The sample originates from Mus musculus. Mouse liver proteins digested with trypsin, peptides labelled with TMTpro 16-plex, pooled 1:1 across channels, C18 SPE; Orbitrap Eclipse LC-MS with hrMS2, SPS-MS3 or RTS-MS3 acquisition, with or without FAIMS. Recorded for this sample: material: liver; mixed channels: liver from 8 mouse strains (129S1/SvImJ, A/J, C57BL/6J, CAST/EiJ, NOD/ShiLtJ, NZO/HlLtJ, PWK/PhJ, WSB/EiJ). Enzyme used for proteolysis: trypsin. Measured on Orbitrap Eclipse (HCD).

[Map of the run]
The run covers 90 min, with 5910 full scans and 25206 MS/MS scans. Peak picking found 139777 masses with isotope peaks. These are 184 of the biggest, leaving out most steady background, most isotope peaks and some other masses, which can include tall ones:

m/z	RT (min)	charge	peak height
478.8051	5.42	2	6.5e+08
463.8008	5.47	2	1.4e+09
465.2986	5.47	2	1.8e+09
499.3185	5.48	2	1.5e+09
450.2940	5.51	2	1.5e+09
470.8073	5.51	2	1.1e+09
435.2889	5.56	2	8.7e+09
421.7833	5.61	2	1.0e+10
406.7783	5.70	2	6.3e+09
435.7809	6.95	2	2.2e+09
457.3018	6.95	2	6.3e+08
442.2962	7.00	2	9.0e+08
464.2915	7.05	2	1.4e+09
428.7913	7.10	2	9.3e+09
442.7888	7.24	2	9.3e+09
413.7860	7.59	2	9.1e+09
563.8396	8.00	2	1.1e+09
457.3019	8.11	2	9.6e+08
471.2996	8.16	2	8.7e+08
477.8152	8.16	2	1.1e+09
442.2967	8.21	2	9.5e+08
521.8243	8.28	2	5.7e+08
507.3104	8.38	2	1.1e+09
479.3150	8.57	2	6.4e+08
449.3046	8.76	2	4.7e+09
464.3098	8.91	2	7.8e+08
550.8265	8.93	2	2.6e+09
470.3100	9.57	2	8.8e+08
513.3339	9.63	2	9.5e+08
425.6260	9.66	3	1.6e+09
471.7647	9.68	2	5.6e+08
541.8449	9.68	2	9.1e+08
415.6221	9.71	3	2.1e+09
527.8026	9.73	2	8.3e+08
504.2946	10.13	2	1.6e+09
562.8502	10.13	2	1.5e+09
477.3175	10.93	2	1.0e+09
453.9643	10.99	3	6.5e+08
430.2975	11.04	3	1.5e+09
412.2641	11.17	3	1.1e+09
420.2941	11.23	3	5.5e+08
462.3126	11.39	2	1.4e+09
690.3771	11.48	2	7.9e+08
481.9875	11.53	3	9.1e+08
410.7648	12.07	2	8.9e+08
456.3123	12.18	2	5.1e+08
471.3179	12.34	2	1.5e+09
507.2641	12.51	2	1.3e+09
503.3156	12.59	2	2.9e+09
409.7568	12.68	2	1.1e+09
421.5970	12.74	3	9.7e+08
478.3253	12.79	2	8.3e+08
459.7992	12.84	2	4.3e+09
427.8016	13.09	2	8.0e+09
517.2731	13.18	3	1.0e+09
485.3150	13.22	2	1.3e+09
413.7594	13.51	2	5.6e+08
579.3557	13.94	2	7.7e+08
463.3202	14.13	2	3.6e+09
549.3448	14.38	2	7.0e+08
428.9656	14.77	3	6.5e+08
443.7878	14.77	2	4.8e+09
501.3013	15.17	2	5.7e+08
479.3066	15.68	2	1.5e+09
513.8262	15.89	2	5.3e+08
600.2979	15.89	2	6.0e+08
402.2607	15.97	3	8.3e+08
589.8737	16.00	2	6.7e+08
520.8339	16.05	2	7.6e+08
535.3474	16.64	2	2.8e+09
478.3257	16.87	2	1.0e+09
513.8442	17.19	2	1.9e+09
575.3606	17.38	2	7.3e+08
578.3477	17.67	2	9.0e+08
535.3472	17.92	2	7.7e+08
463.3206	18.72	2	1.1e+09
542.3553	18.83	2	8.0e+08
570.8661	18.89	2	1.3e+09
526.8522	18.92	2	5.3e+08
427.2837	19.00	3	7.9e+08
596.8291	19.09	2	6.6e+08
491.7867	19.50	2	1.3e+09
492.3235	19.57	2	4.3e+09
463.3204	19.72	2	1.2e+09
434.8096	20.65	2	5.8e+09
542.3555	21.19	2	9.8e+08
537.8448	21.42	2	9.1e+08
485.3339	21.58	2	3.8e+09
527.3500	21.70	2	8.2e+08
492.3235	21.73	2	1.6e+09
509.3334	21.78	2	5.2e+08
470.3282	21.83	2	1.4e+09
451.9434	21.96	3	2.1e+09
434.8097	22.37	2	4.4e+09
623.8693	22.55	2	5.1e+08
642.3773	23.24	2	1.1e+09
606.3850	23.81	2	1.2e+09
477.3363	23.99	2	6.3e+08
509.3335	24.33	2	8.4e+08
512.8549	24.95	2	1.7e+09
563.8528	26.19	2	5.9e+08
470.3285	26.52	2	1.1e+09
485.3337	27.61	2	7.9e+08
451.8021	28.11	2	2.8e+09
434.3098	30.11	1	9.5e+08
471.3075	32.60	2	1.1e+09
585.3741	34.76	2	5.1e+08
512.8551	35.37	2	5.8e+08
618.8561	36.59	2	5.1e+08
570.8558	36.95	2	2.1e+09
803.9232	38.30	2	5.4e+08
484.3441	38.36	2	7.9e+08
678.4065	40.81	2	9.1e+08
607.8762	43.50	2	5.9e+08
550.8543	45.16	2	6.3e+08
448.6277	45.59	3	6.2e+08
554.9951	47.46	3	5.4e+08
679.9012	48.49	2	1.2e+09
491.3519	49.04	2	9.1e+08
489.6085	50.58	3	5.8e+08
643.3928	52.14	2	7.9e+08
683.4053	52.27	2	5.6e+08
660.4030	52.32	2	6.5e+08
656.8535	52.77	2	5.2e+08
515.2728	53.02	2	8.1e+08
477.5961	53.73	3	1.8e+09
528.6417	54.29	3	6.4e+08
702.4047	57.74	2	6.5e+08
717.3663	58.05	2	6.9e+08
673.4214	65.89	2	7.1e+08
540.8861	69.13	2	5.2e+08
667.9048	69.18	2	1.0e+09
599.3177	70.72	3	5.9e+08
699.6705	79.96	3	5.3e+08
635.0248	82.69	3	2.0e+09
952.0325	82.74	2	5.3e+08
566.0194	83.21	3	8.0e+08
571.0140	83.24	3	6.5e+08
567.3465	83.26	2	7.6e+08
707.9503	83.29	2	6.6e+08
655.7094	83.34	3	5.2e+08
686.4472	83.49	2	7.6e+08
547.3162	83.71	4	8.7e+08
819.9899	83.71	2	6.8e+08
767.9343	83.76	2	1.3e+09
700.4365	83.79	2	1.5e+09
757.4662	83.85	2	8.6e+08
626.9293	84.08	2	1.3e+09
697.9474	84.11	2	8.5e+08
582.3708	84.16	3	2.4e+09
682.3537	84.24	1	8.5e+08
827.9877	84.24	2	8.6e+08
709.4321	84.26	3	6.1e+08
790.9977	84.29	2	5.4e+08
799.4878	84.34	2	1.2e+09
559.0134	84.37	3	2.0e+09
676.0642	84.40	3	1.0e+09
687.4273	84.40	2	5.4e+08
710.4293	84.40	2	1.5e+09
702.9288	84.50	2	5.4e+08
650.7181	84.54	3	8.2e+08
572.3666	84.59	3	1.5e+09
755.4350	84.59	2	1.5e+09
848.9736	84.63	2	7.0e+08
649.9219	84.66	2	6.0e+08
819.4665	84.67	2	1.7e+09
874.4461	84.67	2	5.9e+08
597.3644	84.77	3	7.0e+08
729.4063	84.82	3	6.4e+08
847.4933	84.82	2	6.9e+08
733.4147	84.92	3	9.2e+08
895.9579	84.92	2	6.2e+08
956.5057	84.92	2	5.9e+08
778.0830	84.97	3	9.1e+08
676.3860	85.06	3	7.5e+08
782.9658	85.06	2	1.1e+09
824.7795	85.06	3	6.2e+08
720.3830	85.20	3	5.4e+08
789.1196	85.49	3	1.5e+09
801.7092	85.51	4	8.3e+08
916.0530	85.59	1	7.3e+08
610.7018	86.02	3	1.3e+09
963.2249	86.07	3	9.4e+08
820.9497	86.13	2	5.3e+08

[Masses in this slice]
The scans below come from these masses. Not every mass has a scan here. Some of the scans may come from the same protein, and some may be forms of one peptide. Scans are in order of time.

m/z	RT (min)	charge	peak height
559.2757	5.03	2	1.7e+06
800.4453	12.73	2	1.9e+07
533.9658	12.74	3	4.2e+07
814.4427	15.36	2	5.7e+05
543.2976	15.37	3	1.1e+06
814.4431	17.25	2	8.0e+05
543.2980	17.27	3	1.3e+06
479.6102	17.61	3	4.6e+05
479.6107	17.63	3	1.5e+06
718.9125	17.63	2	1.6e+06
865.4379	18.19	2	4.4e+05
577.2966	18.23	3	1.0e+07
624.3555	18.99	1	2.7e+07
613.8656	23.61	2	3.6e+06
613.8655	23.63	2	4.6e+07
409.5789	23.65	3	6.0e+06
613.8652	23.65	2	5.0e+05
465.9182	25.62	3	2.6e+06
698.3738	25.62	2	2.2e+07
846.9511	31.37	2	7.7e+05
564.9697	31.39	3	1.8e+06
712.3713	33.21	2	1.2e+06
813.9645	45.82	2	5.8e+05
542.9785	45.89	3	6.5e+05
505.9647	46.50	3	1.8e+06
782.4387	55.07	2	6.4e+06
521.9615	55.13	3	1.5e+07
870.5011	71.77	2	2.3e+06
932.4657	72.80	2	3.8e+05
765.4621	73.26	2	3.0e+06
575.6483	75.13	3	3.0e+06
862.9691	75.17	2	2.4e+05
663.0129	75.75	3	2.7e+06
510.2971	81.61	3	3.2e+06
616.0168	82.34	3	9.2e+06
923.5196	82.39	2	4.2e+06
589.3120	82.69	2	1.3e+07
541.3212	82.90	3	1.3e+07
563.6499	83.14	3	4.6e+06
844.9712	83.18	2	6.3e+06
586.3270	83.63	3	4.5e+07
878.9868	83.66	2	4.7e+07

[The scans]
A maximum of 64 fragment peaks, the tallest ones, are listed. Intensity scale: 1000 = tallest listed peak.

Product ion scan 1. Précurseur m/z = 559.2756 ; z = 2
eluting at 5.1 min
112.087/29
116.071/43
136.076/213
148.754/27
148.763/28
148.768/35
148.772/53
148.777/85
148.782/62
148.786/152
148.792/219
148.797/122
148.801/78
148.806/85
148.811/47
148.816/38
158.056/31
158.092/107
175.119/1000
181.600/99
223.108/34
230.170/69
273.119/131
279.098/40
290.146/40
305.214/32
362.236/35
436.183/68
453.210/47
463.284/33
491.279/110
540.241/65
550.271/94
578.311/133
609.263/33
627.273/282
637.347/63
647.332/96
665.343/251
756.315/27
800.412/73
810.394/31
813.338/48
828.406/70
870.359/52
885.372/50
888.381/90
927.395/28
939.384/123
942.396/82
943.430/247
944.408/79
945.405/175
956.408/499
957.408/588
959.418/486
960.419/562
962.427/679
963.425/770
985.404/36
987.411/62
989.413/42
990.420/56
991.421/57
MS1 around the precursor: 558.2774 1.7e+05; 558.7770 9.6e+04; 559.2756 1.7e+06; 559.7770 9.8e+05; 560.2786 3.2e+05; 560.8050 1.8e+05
Assignments: 175.119 = y1 +R; 290.146 = y2 +D; 453.210 = y3 +Y; 540.241 = y4 +S; 627.273 = y5 +S; 756.315 = y6 +E; 362.236 = b1 +[TMTpro]-G; 491.279 = b2 +E; 578.311 = b3 +S; 665.343 = b4 +S; 828.406 = b5 +Y; 943.430 = b6 +D; 158.092 = y1-NH3; 273.119 = y2-NH3; 436.183 = y3-NH3; 609.263 = y5-H2O; 647.332 = b4-H2O; 810.394 = b5-H2O; 463.284 = a2; 637.347 = a4; 800.412 = a5; 550.271 = precursor-H2O++; 112.087 = imm. R-NH3; 136.076 = imm. Y; 305.214 = cleaved tag
Proposed sequence: [TMTpro]-GESSYDR [very strong]
Protein: Melanoma inhibitory activity protein 2 (Mia2, Q91ZV0)

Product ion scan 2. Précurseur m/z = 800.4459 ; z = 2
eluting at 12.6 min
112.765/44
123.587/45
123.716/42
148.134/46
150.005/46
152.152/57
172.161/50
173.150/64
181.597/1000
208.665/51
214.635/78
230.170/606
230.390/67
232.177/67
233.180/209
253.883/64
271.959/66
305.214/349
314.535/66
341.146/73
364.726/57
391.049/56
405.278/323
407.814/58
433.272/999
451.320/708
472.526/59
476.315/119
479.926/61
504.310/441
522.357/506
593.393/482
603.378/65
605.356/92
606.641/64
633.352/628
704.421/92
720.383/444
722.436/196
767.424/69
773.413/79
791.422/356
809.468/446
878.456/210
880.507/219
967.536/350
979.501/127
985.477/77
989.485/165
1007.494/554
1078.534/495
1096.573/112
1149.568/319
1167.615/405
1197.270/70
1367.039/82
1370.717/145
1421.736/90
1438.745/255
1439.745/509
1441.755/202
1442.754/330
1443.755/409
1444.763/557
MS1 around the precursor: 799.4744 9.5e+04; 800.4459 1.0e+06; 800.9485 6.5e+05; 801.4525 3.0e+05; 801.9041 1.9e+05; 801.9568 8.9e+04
Assignments: 451.320 = y1 +K[TMTpro]; 522.357 = y2 +A; 593.393 = y3 +A; 722.436 = y4 +E; 809.468 = y5 +S; 880.507 = y6 +A; 967.536 = y7 +S; 1096.573 = y8 +E; 1167.615 = y9 +A; 433.272 = b1 +[TMTpro]-Q; 504.310 = b2 +A; 633.352 = b3 +E; 720.383 = b4 +S; 791.422 = b5 +A; 878.456 = b6 +S; 1007.494 = b7 +E; 1078.534 = b8 +A; 1149.568 = b9 +A; 704.421 = y4-H2O; 773.413 = b5-H2O; 989.485 = b7-H2O; 405.278 = a1; 476.315 = a2; 605.356 = a3; 979.501 = a7; 305.214 = cleaved tag
Proposed sequence: [TMTpro]-QAESASEAAK[TMTpro] [very strong]
Protein: B-cell receptor-associated protein 31 (Bcap31, Q61335)

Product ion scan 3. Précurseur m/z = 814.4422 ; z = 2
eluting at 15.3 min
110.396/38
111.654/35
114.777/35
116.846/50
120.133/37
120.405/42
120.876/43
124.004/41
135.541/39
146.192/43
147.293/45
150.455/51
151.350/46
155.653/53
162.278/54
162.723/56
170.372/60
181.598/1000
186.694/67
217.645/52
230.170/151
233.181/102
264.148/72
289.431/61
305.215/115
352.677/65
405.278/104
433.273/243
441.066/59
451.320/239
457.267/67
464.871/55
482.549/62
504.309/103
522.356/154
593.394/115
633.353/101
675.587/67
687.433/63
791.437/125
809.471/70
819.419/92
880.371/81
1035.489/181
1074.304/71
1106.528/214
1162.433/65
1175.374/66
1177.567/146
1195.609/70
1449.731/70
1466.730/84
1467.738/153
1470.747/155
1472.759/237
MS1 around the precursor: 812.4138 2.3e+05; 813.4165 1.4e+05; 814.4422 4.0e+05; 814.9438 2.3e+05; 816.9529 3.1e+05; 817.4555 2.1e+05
Relative to scan 2, the neutral mass is about 27.99 Da heavier. Shared peaks include scan 2's b1, b2, b3, y1, y2, y3 and y5. Shifted by that mass: scan 2's b5 to 819.419, b7 to 1035.489, b8 to 1106.528, b9 to 1177.567, y9 to 1195.609.
Assignments: 451.320 = y1 +K[TMTpro]; 522.356 = y2 +A; 593.394 = y3 +A; 809.471 = y5 +SE; 1195.609 = y9; 433.273 = b1 +[TMTpro]-Q; 504.309 = b2 +A; 633.353 = b3 +E; 819.419 = b5 +S[Formyl]A; 1035.489 = b7 +SE; 1106.528 = b8 +A; 1177.567 = b9 +A; 405.278 = a1; 305.215 = cleaved tag
Proposed sequence: [TMTpro]-QAES[Formyl]ASEAAK[TMTpro] [strong]
Protein: B-cell receptor-associated protein 31 (Bcap31, Q61335)

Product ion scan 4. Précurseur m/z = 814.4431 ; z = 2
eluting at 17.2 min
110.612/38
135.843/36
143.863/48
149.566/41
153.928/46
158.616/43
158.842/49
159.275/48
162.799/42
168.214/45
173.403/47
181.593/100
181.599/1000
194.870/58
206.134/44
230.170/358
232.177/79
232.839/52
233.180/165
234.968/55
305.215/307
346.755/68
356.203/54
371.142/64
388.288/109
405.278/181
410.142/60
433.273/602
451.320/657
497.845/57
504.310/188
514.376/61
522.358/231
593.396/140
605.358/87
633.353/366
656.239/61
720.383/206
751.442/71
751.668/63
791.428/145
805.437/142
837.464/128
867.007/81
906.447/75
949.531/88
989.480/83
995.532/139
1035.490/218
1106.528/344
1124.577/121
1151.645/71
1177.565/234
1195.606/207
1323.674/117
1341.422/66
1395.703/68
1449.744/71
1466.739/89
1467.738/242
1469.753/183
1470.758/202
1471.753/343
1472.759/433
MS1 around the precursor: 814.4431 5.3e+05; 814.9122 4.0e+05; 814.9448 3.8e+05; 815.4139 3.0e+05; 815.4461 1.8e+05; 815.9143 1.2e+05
Same precursor as scan 3, but 2 min later. A modification may sit on another residue here, which would move the fragments between the two sites. Recurring here: that scan's b3, b7, b8, b9, y1, y2, y3 and y9.
Assignments: 451.320 = y1 +K[TMTpro]; 522.358 = y2 +A; 593.396 = y3 +A; 837.464 = y5 +S[Formyl]E; 995.532 = y7 +SA; 1124.577 = y8 +E; 1195.606 = y9 +A; 433.273 = b1 +[TMTpro]-Q; 504.310 = b2 +A; 633.353 = b3 +E; 720.383 = b4 +S; 791.428 = b5 +A; 906.447 = b6 +S[Formyl]; 1035.490 = b7 +E; 1106.528 = b8 +A; 1177.565 = b9 +A; 405.278 = a1; 605.358 = a3; 805.437 = precursor-H2O++; 305.215 = cleaved tag
Proposed sequence: [TMTpro]-QAESAS[Formyl]EAAK[TMTpro] [strong]
Protein: B-cell receptor-associated protein 31 (Bcap31, Q61335)

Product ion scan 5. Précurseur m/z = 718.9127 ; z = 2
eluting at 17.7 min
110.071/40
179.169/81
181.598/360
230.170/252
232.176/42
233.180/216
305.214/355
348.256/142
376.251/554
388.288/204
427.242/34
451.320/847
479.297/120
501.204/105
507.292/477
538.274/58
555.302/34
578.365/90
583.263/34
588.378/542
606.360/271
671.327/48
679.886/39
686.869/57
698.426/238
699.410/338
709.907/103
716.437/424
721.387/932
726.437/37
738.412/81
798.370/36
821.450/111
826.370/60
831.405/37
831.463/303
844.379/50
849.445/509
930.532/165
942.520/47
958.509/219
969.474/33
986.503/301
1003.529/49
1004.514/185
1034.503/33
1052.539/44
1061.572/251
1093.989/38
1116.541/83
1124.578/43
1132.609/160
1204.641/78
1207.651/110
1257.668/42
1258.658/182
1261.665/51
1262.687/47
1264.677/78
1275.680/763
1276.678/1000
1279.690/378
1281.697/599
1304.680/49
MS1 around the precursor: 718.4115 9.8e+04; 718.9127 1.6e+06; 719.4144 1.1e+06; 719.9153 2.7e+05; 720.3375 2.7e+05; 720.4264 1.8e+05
Assignments: 451.320 = y1 +K[TMTpro]; 588.378 = y2 +H; 716.437 = y3 +Q; 831.463 = y4 +D; 930.532 = y5 +V; 1061.572 = y6 +M; 376.251 = b1 +[TMTpro]-A; 507.292 = b2 +M; 606.360 = b3 +V; 721.387 = b4 +D; 849.445 = b5 +Q; 986.503 = b6 +H; 698.426 = y3-H2O; 699.410 = y3-NH3; 969.474 = b6-NH3; 348.256 = a1; 479.297 = a2; 578.365 = a3; 821.450 = a5; 958.509 = a6; 709.907 = precursor-H2O++; 110.071 = imm. H; 305.214 = cleaved tag
Proposed sequence: [TMTpro]-AMVDQHK[TMTpro] [very strong]
Protein: Glycine dehydrogenase (decarboxylating), mitochondrial (Gldc, Q91W43)

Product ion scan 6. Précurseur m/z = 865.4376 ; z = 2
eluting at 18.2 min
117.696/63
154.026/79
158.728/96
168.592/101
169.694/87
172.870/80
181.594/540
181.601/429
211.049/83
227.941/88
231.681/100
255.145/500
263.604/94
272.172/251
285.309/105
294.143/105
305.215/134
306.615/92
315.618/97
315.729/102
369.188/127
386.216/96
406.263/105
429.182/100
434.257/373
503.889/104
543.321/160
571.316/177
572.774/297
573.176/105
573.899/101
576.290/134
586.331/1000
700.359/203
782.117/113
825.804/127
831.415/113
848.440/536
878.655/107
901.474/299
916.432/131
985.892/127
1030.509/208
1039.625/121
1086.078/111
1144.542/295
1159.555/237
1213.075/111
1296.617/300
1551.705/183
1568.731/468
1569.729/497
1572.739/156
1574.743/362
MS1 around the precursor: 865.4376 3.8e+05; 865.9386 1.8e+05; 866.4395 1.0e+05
Assignments: 272.172 = y2 +PR; 386.216 = y3 +N; 586.331 = y5 +VT; 901.474 = y8 +SLD; 1030.509 = y9 +E; 1159.555 = y10 +E; 1296.617 = y11 +H; 434.257 = b1 +[TMTpro]-E; 571.316 = b2 +H; 700.359 = b3 +E; 916.432 = b5 +ES; 1144.542 = b7 +LD; 572.774 = b7++; 255.145 = y2-NH3; 369.188 = y3-NH3; 406.263 = a1; 543.321 = a2; 305.215 = cleaved tag
Proposed sequence: [TMTpro]-EHEESLDVTNPR [very strong]
Protein: Cytochrome P450 2C40 (Cyp2c40, P56657)

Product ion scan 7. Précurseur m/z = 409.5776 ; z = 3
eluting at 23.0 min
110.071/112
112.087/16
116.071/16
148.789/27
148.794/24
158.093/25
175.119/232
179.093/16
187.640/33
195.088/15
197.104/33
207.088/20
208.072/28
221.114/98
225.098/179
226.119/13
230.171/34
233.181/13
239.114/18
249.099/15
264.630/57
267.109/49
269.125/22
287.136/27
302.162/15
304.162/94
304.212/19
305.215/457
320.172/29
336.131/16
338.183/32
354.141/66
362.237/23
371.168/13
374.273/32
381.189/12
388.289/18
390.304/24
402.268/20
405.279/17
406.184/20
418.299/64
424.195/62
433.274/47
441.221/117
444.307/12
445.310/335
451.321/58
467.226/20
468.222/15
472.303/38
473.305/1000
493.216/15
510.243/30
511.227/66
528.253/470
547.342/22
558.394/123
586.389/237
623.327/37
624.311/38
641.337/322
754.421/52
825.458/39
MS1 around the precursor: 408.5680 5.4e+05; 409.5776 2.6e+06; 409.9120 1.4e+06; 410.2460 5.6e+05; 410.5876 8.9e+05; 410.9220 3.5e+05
Assignments: 175.119 = y1 +R; 304.162 = y2 +E; 441.221 = y3 +H; 221.114 = y3++; 528.253 = y4 +S; 264.630 = y4++; 641.337 = y5 +L; 754.421 = y6 +I; 825.458 = y7 +A; 402.268 = b1 +[TMTpro]-P; 473.305 = b2 +A; 586.389 = b3 +I; 158.093 = y1-NH3; 287.136 = y2-NH3; 424.195 = y3-NH3; 510.243 = y4-H2O; 511.227 = y4-NH3; 623.327 = y5-H2O; 624.311 = y5-NH3; 374.273 = a1; 445.310 = a2; 558.394 = a3; 197.104 = internal SH-CO; 207.088 = internal SH-H2O; 225.098 = internal SH; 239.114 = internal HE-CO; 249.099 = internal HE-H2O; 267.109 = internal HE; 320.172 = internal LSH-H2O; 336.131 = internal SHE-H2O; 338.183 = internal LSH; 354.141 = internal SHE; 467.226 = internal LSHE; 110.071 = imm. H; 112.087 = imm. R-NH3; 305.215 = cleaved tag
Proposed sequence: [TMTpro]-PAILSHER [very strong]
Protein: Long-chain fatty acid transport protein 5 (Slc27a5, Q4LDG0)

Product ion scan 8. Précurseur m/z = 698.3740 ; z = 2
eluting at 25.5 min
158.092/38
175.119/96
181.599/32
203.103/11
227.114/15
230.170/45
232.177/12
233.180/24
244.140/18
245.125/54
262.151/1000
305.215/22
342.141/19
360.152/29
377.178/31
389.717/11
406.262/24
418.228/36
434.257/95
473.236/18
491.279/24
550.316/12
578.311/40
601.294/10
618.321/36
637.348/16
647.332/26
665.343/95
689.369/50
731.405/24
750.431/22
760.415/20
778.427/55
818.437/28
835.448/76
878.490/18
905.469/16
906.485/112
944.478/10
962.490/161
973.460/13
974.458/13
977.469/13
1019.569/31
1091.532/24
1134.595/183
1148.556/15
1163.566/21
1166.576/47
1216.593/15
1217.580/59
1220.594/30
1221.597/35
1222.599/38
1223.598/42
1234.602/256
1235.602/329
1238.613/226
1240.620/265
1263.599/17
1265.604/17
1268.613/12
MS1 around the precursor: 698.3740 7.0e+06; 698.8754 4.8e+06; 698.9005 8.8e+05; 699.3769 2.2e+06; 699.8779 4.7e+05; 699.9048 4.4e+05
Assignments: 175.119 = y1 +R; 262.151 = y2 +S; 377.178 = y3 +D; 618.321 = y6 +GAI; 731.405 = y7 +I; 818.437 = y8 +S; 905.469 = y9 +S; 962.490 = y10 +G; 434.257 = b1 +[TMTpro]-E; 491.279 = b2 +G; 578.311 = b3 +S; 665.343 = b4 +S; 778.427 = b5 +I; 835.448 = b6 +G; 906.485 = b7 +A; 1019.569 = b8 +I; 1134.595 = b9 +D; 158.092 = y1-NH3; 244.140 = y2-H2O; 245.125 = y2-NH3; 360.152 = y3-NH3; 473.236 = y4-NH3; 601.294 = y6-NH3; 944.478 = y10-H2O; 647.332 = b4-H2O; 760.415 = b5-H2O; 406.262 = a1; 550.316 = a3; 637.348 = a4; 750.431 = a5; 878.490 = a7; 689.369 = precursor-H2O++; 305.215 = cleaved tag
Proposed sequence: [TMTpro]-EGSSIGAIDSR [very strong]
Protein: Citrate synthase, mitochondrial (Cs, Q9CZU6)

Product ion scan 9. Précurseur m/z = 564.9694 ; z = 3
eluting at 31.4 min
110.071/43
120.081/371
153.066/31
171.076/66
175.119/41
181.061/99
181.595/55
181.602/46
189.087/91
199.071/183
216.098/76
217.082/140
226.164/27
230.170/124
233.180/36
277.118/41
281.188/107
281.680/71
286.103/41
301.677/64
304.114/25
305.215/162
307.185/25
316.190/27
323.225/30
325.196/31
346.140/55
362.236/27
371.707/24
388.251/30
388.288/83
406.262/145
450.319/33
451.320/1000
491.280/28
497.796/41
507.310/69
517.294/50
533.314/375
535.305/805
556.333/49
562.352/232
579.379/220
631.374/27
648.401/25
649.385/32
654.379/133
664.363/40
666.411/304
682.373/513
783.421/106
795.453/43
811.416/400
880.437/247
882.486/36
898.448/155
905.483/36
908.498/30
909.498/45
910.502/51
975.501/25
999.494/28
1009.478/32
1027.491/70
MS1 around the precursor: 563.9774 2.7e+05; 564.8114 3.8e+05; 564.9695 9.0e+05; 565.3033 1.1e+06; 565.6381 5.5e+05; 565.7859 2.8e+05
Assignments: 451.320 = y1 +K[TMTpro]; 226.164 = y1++; 579.379 = y2 +Q; 666.411 = y3 +S; 795.453 = y4 +E; 882.486 = y5 +S; 406.262 = b1 +[TMTpro]-T; 535.305 = b2 +E; 682.373 = b3 +F; 811.416 = b4 +E; 898.448 = b5 +S; 1027.491 = b6 +E; 562.352 = y2-NH3; 281.680 = y2-NH3++; 648.401 = y3-H2O; 649.385 = y3-NH3; 325.196 = y3-NH3++; 517.294 = b2-H2O; 664.363 = b3-H2O; 880.437 = b5-H2O; 1009.478 = b6-H2O; 507.310 = a2; 654.379 = a3; 783.421 = a4; 999.494 = a6; 189.087 = internal ES-CO; 199.071 = internal ES-H2O; 216.098 = internal SQ; 217.082 = internal ES; 277.118 = internal EF; 286.103 = internal SES-H2O; 304.114 = internal SES; 120.081 = imm. F; 305.215 = cleaved tag
Proposed sequence: [TMTpro]-TEFESESQK[TMTpro] [very strong]
Protein: Melanoma inhibitory activity protein 2 (Mia2, Q91ZV0)

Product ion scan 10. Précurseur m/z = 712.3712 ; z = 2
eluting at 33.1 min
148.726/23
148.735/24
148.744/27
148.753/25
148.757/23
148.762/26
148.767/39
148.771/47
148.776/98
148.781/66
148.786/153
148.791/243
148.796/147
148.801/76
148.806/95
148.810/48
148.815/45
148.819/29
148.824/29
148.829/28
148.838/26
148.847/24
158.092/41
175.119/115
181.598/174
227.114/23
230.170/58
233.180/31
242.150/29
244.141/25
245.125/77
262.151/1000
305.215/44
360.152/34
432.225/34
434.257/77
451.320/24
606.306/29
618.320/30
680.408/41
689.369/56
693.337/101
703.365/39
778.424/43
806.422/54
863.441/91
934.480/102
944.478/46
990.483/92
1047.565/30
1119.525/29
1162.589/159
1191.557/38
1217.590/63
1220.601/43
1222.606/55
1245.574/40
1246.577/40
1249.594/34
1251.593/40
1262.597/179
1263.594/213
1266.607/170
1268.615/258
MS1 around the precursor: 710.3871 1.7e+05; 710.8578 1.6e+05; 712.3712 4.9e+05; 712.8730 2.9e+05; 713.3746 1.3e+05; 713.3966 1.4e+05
Compared with scan 8, the neutral mass is about 27.99 Da heavier. The peaks in common include that scan's b1, y1, y2 and y6. Moved by the same mass: scan 8's b3 to 606.306, b4 to 693.337, b5 to 806.422, b6 to 863.441, b7 to 934.480.
Assignments: 175.119 = y1 +R; 262.151 = y2 +S; 618.320 = y6; 990.483 = y10; 434.257 = b1 +[TMTpro]-E; 606.306 = b3 +GS[Formyl]; 693.337 = b4 +S; 806.422 = b5 +I; 863.441 = b6 +G; 934.480 = b7 +A; 1047.565 = b8 +I; 1162.589 = b9 +D; 158.092 = y1-NH3; 244.141 = y2-H2O; 245.125 = y2-NH3; 360.152 = y3-NH3; 778.424 = a5; 703.365 = precursor-H2O++; 242.150 = internal IGA; 305.215 = cleaved tag
Proposed sequence: [TMTpro]-EGS[Formyl]SIGAIDSR [moderate]; [TMTpro]-EGSS[Formyl]IGAIDSR [very weak]
Protein: Citrate synthase, mitochondrial (Cs, Q9CZU6)

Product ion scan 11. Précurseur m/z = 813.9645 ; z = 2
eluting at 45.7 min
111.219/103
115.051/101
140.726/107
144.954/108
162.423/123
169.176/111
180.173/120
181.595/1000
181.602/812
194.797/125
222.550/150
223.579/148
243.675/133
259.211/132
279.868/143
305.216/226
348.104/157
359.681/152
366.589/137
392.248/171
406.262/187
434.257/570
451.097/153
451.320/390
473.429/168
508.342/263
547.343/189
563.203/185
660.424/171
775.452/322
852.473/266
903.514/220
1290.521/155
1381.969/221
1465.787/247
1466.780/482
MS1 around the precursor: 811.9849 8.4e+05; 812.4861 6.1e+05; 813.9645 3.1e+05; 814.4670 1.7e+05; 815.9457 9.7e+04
Assignments: 451.320 = y1 +K[TMTpro]; 508.342 = y2 +G; 852.473 = y5 +QSE; 434.257 = b1 +[TMTpro]-E; 547.343 = b2 +I; 660.424 = b3 +I; 775.452 = b4 +D; 903.514 = b5 +Q; 406.262 = a1; 305.216 = cleaved tag
Proposed sequence: [TMTpro]-EIIDQSEGK[TMTpro] [strong]
Protein: Sulfotransferase (Sult5a1, Q91X36)

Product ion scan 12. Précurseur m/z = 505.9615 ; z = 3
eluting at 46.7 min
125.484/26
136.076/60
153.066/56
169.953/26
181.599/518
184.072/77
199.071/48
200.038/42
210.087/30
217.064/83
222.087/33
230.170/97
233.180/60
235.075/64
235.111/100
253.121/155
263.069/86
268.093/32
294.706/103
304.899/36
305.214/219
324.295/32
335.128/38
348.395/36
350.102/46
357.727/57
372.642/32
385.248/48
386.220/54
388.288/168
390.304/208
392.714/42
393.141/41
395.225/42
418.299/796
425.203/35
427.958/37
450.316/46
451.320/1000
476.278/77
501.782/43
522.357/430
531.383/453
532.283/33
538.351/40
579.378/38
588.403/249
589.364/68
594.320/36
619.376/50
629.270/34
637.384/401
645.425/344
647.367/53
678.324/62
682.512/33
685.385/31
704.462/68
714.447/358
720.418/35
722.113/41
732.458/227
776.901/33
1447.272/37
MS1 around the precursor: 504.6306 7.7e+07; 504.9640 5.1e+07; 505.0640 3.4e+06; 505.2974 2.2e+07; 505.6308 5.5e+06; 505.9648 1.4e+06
Assignments: 451.320 = y1 +K[TMTpro]; 522.357 = y2 +A; 637.384 = y3 +D; 392.714 = y4++ +M[Oxidation]; 418.299 = b1 +[TMTpro]-I; 531.383 = b2 +I; 588.403 = b3 +G; 645.425 = b4 +G; 732.458 = b5 +S; 619.376 = y3-H2O; 720.418 = y4-CH4SO; 714.447 = b5-H2O; 390.304 = a1; 704.462 = a5; 217.064 = internal SM[Oxidation]-H2O; 235.075 = internal SM[Oxidation]; 263.069 = internal M[Oxidation]D; 350.102 = internal SM[Oxidation]D; 305.214 = cleaved tag
Proposed sequence: [TMTpro]-IIGGSM[Oxidation]DAK[TMTpro] [very strong]
Protein: Haptoglobin (Hp, Q61646)

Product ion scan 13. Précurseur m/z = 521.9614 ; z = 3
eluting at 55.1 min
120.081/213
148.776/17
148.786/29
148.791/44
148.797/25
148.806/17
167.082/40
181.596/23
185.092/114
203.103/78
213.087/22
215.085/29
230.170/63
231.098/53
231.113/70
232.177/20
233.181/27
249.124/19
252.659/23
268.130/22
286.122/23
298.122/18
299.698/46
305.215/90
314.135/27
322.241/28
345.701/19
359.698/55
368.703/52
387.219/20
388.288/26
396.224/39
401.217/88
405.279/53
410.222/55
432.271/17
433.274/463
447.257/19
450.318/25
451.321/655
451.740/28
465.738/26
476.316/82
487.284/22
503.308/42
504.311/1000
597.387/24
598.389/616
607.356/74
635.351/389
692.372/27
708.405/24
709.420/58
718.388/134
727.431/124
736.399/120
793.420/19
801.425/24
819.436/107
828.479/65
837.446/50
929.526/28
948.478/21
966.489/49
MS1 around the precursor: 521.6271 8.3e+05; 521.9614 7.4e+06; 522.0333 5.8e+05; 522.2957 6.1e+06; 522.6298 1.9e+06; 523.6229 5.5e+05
Assignments: 451.321 = y1 +K[TMTpro]; 598.389 = y2 +F; 299.698 = y2++; 727.431 = y3 +E; 828.479 = y4 +T; 929.526 = y5 +T; 433.274 = b1 +[TMTpro]-Q; 504.311 = b2 +A; 635.351 = b3 +M; 736.399 = b4 +T; 837.446 = b5 +T; 966.489 = b6 +E; 709.420 = y3-H2O; 487.284 = b2-NH3; 718.388 = b4-H2O; 819.436 = b5-H2O; 948.478 = b6-H2O; 405.279 = a1; 476.316 = a2; 607.356 = a3; 708.405 = a4; 185.092 = internal TT-H2O; 203.103 = internal TT; 213.087 = internal TE-H2O; 231.098 = internal TE; 120.081 = imm. F; 305.215 = cleaved tag
Proposed sequence: [TMTpro]-QAMTTEFK[TMTpro] [very strong]
Protein: Serine hydroxymethyltransferase, cytosolic (Shmt1, P50431)

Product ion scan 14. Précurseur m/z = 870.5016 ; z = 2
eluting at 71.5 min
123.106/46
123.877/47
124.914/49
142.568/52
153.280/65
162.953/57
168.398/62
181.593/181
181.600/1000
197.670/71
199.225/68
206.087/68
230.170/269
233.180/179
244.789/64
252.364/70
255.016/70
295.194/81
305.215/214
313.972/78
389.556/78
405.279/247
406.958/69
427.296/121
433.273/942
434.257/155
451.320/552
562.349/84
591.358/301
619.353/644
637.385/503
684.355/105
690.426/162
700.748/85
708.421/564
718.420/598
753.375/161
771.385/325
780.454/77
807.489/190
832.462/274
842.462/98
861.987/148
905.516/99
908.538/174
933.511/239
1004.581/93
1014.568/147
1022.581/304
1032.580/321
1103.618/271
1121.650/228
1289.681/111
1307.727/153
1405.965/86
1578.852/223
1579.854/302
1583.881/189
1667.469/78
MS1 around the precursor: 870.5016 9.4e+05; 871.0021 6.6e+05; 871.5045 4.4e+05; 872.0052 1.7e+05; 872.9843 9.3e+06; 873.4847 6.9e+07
Assignments: 451.320 = y1 +K[TMTpro]; 637.385 = y3 +GE; 708.421 = y4 +A; 807.489 = y5 +V; 908.538 = y6 +T; 1022.581 = y7 +N; 1121.650 = y8 +V; 1307.727 = y9 +W; 433.273 = b1 +[TMTpro]-Q; 619.353 = b2 +W; 718.420 = b3 +V; 832.462 = b4 +N; 933.511 = b5 +T; 1032.580 = b6 +V; 1103.618 = b7 +A; 1289.681 = b9 +GE; 562.349 = y2-H2O; 1014.568 = b6-H2O; 405.279 = a1; 591.358 = a2; 690.426 = a3; 905.516 = a5; 1004.581 = a6; 861.987 = precursor-NH3++; 305.215 = cleaved tag
Proposed sequence: [TMTpro]-QWVNTVAGEK[TMTpro] [very strong]
Protein: Haptoglobin (Hp, Q61646)

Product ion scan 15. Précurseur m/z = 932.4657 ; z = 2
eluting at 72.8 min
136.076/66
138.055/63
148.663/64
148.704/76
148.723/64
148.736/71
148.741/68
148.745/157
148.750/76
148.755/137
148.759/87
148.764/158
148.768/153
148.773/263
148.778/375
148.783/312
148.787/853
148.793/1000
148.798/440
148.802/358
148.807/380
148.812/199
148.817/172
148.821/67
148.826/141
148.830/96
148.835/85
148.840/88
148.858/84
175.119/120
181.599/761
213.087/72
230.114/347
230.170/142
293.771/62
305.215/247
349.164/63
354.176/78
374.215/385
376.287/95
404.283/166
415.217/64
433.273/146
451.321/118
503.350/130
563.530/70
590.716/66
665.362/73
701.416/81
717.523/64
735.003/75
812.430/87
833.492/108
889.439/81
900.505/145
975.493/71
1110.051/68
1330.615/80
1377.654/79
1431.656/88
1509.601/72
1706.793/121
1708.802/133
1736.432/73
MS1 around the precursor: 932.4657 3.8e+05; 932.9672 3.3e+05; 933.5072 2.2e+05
Assignments: 175.119 = y1 +R; 374.215 = y3 +AQ; 889.439 = y8; 1330.615 = y11 +MFY; 1431.656 = y12 +T; 433.273 = b1 +[TMTpro]-Q; 665.362 = b3 +TM; 812.430 = b4 +F; 975.493 = b5 +Y; 136.076 = imm. Y; 305.215 = cleaved tag
Proposed sequence: [TMTpro]-QTMFYAEVTDAQR [strong]
Protein: Uridine diphosphate glucose pyrophosphatase NUDT14 (Nudt14, Q9D142)

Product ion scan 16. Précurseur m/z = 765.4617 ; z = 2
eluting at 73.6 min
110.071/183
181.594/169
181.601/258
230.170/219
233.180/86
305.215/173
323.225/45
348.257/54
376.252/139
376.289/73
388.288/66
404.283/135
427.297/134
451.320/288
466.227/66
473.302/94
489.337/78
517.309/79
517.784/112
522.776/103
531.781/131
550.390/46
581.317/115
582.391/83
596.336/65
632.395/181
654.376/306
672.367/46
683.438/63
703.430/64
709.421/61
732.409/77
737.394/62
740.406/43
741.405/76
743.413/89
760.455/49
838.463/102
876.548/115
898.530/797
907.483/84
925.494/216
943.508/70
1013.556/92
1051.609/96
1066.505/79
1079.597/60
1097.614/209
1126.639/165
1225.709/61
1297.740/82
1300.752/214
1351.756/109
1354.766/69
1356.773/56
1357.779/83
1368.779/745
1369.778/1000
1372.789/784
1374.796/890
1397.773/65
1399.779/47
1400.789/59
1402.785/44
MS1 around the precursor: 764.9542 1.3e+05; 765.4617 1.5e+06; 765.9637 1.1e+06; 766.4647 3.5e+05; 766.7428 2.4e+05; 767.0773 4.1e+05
Assignments: 451.320 = y1 +K[TMTpro]; 876.548 = y6; 1013.556 = y7 +D[Cation:Na]; 1126.639 = y8 +L; 404.283 = b1 +[TMTpro]-V; 654.376 = b3 +LD[Cation:Na]; 741.405 = b4 +S; 1079.597 = b8; 376.289 = a1; 1051.609 = a8; 305.215 = cleaved tag
Proposed sequence: [TMTpro]-VLDSGAPIK[TMTpro], carrying a sodium ion in place of a proton (+21.982 Da) at an undetermined site [weak]
Protein: ATP synthase F(1) complex catalytic subunit beta, mitochondrial (Atp5f1b, P56480), if the peptide is right

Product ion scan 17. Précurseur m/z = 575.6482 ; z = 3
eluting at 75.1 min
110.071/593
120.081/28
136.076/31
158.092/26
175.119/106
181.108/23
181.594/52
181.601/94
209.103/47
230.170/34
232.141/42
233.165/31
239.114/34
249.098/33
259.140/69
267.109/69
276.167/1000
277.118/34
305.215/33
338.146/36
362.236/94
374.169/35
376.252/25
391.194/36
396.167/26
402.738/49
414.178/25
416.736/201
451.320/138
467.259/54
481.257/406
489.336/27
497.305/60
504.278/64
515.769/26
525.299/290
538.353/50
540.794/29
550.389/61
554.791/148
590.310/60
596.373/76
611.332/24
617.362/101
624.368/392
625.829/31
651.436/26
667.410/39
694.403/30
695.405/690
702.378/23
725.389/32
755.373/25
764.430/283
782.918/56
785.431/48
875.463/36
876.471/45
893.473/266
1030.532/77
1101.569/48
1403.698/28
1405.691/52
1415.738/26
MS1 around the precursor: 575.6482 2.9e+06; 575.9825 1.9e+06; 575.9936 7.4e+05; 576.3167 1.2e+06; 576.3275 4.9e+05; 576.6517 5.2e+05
Assignments: 175.119 = y1 +R; 276.167 = y2 +T; 391.194 = y3 +D; 504.278 = y4 +L; 617.362 = y5 +I; 764.430 = y6 +F; 893.473 = y7 +E; 1030.532 = y8 +H; 515.769 = y8++; 1101.569 = y9 +A; 362.236 = b1 +[TMTpro]-G; 525.299 = b2 +Y; 624.368 = b3 +V; 695.405 = b4 +A; 416.736 = b5++ +H; 481.257 = b6++ +E; 554.791 = b7++ +F; 611.332 = b8++ +I; 725.389 = b10++ +LD; 158.092 = y1-NH3; 259.140 = y2-NH3; 374.169 = y3-NH3; 875.463 = y7-H2O; 497.305 = a2; 596.373 = a3; 667.410 = a4; 181.108 = internal AH-CO; 209.103 = internal AH; 239.114 = internal HE-CO; 249.098 = internal HE-H2O; 267.109 = internal HE; 277.118 = internal EF; 338.146 = internal AHE; 396.167 = internal HEF-H2O; 414.178 = internal HEF; 110.071 = imm. H; 120.081 = imm. F; 136.076 = imm. Y; 305.215 = cleaved tag
Proposed sequence: [TMTpro]-GYVAHEFILDTR [very strong]
Protein: Glycine dehydrogenase (decarboxylating), mitochondrial (Gldc, Q91W43)

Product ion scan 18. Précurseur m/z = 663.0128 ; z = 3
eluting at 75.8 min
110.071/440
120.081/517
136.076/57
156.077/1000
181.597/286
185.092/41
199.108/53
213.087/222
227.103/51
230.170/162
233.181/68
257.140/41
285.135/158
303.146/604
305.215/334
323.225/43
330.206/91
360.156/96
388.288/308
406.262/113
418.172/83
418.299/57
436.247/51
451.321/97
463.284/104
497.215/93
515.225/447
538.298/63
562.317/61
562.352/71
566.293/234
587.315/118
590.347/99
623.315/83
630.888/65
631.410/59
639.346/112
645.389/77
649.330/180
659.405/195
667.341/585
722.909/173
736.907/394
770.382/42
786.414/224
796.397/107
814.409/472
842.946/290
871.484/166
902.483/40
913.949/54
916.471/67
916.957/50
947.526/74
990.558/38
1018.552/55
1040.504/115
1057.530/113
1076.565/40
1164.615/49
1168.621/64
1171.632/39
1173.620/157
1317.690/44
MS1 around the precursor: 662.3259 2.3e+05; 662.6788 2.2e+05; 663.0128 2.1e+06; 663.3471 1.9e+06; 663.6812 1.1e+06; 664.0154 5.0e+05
Assignments: 156.077 = y1 +H; 303.146 = y2 +F; 418.172 = y3 +D; 515.225 = y4 +P; 947.526 = y5 +K[TMTpro]; 1076.565 = y6 +E; 1173.620 = y7 +P; 587.315 = y7++; 406.262 = b1 +[TMTpro]-T; 463.284 = b2 +G; 566.293 = b3 +C; 667.341 = b4 +T; 814.409 = b5 +F; 1040.504 = b7 +PE; 736.907 = b8++ +K[TMTpro]; 842.946 = b10++ +PD; 285.135 = y2-H2O; 497.215 = y4-H2O; 649.330 = b4-H2O; 796.397 = b5-H2O; 538.298 = a3; 639.346 = a4; 786.414 = a5; 185.092 = internal PD-CO; 199.108 = internal PE-CO; 213.087 = internal PD; 227.103 = internal PE; 360.156 = internal PDF; 562.352 = internal EK[TMTpro]; 645.389 = internal K[TMTpro]PD; 659.405 = internal PEK[TMTpro]; 871.484 = internal PEK[TMTpro]PD; 1018.552 = internal PEK[TMTpro]PDF; 110.071 = imm. H; 120.081 = imm. F; 305.215 = cleaved tag
Proposed sequence: [TMTpro]-TGCTFPEK[TMTpro]PDFH [very strong]
Protein: Adenosine kinase (Adk, P55264)

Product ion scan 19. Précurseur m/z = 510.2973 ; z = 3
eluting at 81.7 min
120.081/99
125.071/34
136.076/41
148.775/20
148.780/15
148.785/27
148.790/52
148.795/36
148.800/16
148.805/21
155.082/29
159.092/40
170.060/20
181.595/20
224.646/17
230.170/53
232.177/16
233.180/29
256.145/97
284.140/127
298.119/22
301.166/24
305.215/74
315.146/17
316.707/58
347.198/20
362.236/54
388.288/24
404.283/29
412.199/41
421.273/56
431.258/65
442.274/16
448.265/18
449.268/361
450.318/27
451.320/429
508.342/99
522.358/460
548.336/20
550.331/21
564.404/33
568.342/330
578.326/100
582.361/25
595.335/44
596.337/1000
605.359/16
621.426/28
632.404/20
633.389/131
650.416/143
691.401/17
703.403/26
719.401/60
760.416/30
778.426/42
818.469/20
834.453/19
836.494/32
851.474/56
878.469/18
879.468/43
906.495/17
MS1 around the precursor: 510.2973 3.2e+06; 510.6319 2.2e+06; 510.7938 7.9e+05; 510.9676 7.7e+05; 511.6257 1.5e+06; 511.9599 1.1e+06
Assignments: 451.320 = y1 +K[TMTpro]; 522.358 = y2 +A; 650.416 = y3 +Q; 836.494 = y4 +W; 362.236 = b1 +[TMTpro]-G; 449.268 = b2 +S; 596.337 = b3 +F; 879.468 = b5 +PW; 632.404 = y3-H2O; 633.389 = y3-NH3; 431.258 = b2-H2O; 578.326 = b3-H2O; 421.273 = a2; 568.342 = a3; 851.474 = a5; 256.145 = internal PW-CO; 284.140 = internal PW; 315.146 = internal WQ; 412.199 = internal PWQ; 120.081 = imm. F; 159.092 = imm. W; 305.215 = cleaved tag
Proposed sequence: [TMTpro]-GSFPWQAK[TMTpro] [very strong]
Protein: Haptoglobin (Hp, Q61646)

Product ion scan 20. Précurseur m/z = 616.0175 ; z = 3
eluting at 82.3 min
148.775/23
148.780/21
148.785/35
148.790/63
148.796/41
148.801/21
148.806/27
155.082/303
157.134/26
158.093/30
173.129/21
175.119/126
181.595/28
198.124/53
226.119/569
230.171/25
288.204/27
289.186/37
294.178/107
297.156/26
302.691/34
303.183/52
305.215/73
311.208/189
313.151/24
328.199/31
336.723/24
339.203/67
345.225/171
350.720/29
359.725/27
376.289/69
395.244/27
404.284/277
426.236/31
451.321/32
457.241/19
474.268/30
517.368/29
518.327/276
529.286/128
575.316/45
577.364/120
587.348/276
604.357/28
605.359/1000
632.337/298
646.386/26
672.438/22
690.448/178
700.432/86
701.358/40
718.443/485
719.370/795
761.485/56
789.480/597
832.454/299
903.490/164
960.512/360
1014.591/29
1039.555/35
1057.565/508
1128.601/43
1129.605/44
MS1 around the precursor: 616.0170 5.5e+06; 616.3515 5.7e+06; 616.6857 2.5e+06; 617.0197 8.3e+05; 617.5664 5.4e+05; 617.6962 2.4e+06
Assignments: 175.119 = y1 +R; 288.204 = y2 +L; 345.225 = y3 +G; 474.268 = y4 +E; 575.316 = y5 +T; 632.337 = y6 +G; 719.370 = y7 +S; 832.454 = y8 +I; 903.490 = y9 +A; 960.512 = y10 +G; 1057.565 = y11 +P; 529.286 = y11++; 1128.601 = y12 +A; 404.284 = b1 +[TMTpro]-V; 518.327 = b2 +N; 605.359 = b3 +S; 718.443 = b4 +L; 789.480 = b5 +A; 1014.591 = b8 +PGA; 158.093 = y1-NH3; 328.199 = y3-NH3; 457.241 = y4-NH3; 701.358 = y7-H2O; 1039.555 = y11-H2O; 587.348 = b3-H2O; 700.432 = b4-H2O; 376.289 = a1; 577.364 = a3; 690.448 = a4; 761.485 = a5; 155.082 = internal PG; 226.119 = internal APG; 297.156 = internal APGA; 339.203 = internal LAPG; 426.236 = internal PGAIS; 305.215 = cleaved tag; 1129.605 = y12 iso1
Proposed sequence: [TMTpro]-VNSLAPGAISGTEGLR [very strong]
Protein: Peroxisomal 2,4-dienoyl-CoA reductase [(3E)-enoyl-CoA-producing] (Decr2, Q9WV68)

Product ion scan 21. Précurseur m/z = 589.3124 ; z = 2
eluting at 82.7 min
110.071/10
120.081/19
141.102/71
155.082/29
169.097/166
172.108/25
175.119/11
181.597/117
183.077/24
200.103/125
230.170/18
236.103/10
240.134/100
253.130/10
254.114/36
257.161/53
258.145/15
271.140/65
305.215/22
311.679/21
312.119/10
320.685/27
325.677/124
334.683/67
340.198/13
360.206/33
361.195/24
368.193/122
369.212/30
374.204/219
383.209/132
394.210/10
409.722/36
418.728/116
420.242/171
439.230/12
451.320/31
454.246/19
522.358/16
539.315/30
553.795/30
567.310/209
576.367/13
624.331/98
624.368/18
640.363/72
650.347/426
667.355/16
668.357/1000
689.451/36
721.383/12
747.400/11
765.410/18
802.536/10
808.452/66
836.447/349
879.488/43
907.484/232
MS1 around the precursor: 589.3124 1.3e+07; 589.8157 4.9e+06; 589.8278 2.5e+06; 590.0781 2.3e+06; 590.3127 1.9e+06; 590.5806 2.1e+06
Assignments: none made
Proposed sequence: not identified

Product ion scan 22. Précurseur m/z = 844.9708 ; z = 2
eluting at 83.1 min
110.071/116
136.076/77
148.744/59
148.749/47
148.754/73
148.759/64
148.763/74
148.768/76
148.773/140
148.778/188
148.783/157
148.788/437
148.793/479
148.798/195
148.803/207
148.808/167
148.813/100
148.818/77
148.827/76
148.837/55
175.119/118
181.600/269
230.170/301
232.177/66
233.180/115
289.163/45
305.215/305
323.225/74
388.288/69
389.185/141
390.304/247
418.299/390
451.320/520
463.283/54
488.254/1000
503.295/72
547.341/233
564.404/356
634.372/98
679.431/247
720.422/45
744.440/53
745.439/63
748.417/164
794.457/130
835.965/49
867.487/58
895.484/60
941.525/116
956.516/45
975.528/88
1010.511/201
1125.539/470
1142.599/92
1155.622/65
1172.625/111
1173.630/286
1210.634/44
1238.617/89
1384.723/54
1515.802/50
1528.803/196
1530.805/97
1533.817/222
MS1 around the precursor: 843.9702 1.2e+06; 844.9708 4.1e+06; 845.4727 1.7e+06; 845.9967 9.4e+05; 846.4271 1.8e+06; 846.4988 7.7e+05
Assignments: 451.320 = y1 +K[TMTpro]; 564.404 = y2 +I; 679.431 = y3 +D; 794.457 = y4 +D; 941.525 = y5 +F; 1142.599 = y7 +SN; 418.299 = b1 +[TMTpro]-L; 547.341 = b2 +E; 634.372 = b3 +S; 748.417 = b4 +N; 895.484 = b5 +F; 1010.511 = b6 +D; 1125.539 = b7 +D; 1238.617 = b8 +I; 390.304 = a1; 720.422 = a4; 867.487 = a5; 1210.634 = a8; 835.965 = precursor-H2O++; 305.215 = cleaved tag
Proposed sequence: [TMTpro]-LESNFDDIK[TMTpro] [very strong]
Protein: Dihydropyrimidine dehydrogenase [NADP(+)] (Dpyd, Q8CHR6)

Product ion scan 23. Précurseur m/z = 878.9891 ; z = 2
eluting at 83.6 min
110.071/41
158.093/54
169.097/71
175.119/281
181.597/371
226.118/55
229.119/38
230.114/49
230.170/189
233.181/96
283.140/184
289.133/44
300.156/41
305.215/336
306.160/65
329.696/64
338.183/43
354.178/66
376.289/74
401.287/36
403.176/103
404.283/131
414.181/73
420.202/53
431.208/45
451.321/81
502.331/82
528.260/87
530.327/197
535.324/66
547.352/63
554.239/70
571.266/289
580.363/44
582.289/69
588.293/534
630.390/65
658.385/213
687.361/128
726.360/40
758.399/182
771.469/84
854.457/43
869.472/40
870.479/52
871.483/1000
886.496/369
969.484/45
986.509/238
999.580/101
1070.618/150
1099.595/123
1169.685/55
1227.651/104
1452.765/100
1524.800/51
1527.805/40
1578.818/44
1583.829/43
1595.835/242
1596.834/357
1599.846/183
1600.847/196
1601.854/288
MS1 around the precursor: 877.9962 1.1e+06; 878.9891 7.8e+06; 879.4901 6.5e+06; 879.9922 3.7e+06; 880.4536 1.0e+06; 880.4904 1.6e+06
Assignments: 175.119 = y1 +R; 306.160 = y2 +M; 420.202 = y3 +N; 588.293 = y5 +PA; 687.361 = y6 +V; 758.399 = y7 +A; 871.483 = y8 +I; 986.509 = y9 +D; 1099.595 = y10 +I; 1227.651 = y11 +Q; 530.327 = b2 +[TMTpro]-PQ; 658.385 = b3 +Q; 771.469 = b4 +I; 886.496 = b5 +D; 999.580 = b6 +I; 1070.618 = b7 +A; 1169.685 = b8 +V; 158.093 = y1-NH3; 289.133 = y2-NH3; 403.176 = y3-NH3; 571.266 = y5-NH3; 854.457 = y8-NH3; 969.484 = y9-NH3; 869.472 = b5-NH3; 502.331 = a2; 630.390 = a3; 870.479 = precursor-NH3++; 169.097 = internal PA; 229.119 = internal ID; 283.140 = internal PAN; 300.156 = internal DIA; 414.181 = internal PANM; 305.215 = cleaved tag
Proposed sequence: [TMTpro]-PQQIDIAVPANMR [very strong]
Protein: Persulfide dioxygenase ETHE1, mitochondrial (Ethe1, Q9DCM0)

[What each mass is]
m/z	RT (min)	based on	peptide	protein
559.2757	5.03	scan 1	[TMTpro]-GESSYDR	Mia2
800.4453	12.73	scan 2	[TMTpro]-QAESASEAAK[TMTpro]	Bcap31
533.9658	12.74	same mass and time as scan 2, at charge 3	[TMTpro]-QAESASEAAK[TMTpro]	Bcap31
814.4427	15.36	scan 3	[TMTpro]-QAES[Formyl]ASEAAK[TMTpro]	Bcap31
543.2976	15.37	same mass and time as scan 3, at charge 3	[TMTpro]-QAES[Formyl]ASEAAK[TMTpro]	Bcap31
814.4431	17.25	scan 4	[TMTpro]-QAESAS[Formyl]EAAK[TMTpro]	Bcap31
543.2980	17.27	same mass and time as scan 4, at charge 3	[TMTpro]-QAESAS[Formyl]EAAK[TMTpro]	Bcap31
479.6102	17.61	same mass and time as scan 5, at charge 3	[TMTpro]-AMVDQHK[TMTpro]	Gldc
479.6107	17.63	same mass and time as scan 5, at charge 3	[TMTpro]-AMVDQHK[TMTpro]	Gldc
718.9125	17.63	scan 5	[TMTpro]-AMVDQHK[TMTpro]	Gldc
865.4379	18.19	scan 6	[TMTpro]-EHEESLDVTNPR	Cyp2c40
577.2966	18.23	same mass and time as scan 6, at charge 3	[TMTpro]-EHEESLDVTNPR	Cyp2c40
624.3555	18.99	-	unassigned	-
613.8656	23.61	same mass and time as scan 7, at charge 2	[TMTpro]-PAILSHER	Slc27a5
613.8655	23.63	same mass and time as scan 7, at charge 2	[TMTpro]-PAILSHER	Slc27a5
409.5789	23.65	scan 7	[TMTpro]-PAILSHER	Slc27a5
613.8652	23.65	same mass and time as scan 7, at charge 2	[TMTpro]-PAILSHER	Slc27a5
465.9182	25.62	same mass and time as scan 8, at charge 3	[TMTpro]-EGSSIGAIDSR	Cs
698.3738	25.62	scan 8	[TMTpro]-EGSSIGAIDSR	Cs
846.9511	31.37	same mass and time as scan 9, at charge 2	[TMTpro]-TEFESESQK[TMTpro]	Mia2
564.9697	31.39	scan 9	[TMTpro]-TEFESESQK[TMTpro]	Mia2
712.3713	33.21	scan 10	[TMTpro]-EGS[Formyl]SIGAIDSR (site uncertain)	Cs
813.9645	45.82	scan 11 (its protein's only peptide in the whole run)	[TMTpro]-EIIDQSEGK[TMTpro]	Sult5a1 (rests on one peptide)
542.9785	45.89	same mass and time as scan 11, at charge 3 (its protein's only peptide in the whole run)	[TMTpro]-EIIDQSEGK[TMTpro]	Sult5a1 (rests on one peptide)
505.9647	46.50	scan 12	[TMTpro]-IIGGSM[Oxidation]DAK[TMTpro]	Hp
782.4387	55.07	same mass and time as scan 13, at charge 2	[TMTpro]-QAMTTEFK[TMTpro]	Shmt1
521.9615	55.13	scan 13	[TMTpro]-QAMTTEFK[TMTpro]	Shmt1
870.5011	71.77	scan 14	[TMTpro]-QWVNTVAGEK[TMTpro]	Hp
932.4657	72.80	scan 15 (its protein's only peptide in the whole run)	[TMTpro]-QTMFYAEVTDAQR	Nudt14 (rests on one peptide)
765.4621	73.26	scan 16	[TMTpro]-VLDSGAPIK[TMTpro] and a sodium ion in place of a proton (+21.982 Da), position not fixed by the fragments (only a guess)	Atp5f1b, if the peptide is right
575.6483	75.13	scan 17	[TMTpro]-GYVAHEFILDTR	Gldc
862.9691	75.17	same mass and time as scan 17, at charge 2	[TMTpro]-GYVAHEFILDTR	Gldc
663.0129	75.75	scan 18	[TMTpro]-TGCTFPEK[TMTpro]PDFH	Adk
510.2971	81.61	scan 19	[TMTpro]-GSFPWQAK[TMTpro]	Hp
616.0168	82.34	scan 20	[TMTpro]-VNSLAPGAISGTEGLR	Decr2
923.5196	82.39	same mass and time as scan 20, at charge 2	[TMTpro]-VNSLAPGAISGTEGLR	Decr2
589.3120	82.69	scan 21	unassigned	-
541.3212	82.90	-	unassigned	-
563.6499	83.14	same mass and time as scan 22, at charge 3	[TMTpro]-LESNFDDIK[TMTpro]	Dpyd
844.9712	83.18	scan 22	[TMTpro]-LESNFDDIK[TMTpro]	Dpyd
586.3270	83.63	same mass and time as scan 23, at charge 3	[TMTpro]-PQQIDIAVPANMR	Ethe1
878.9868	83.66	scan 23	[TMTpro]-PQQIDIAVPANMR	Ethe1

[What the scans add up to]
- Scans 1 and 9: 2 peptides of Melanoma inhibitory activity protein 2 (Mia2, Q91ZV0). These scans cover residues 964-972 and 1170-1176 of its 1396 residues.
- Scans 5 and 17: 2 peptides of Glycine dehydrogenase (decarboxylating), mitochondrial (Gldc, Q91W43). These scans cover residues 688-694 and 862-873 of its 1025 residues.
- Scans 12, 14 and 19: 3 peptides of Haptoglobin (Hp, Q61646). These scans cover residues 73-82 and 103-119 of its 347 residues.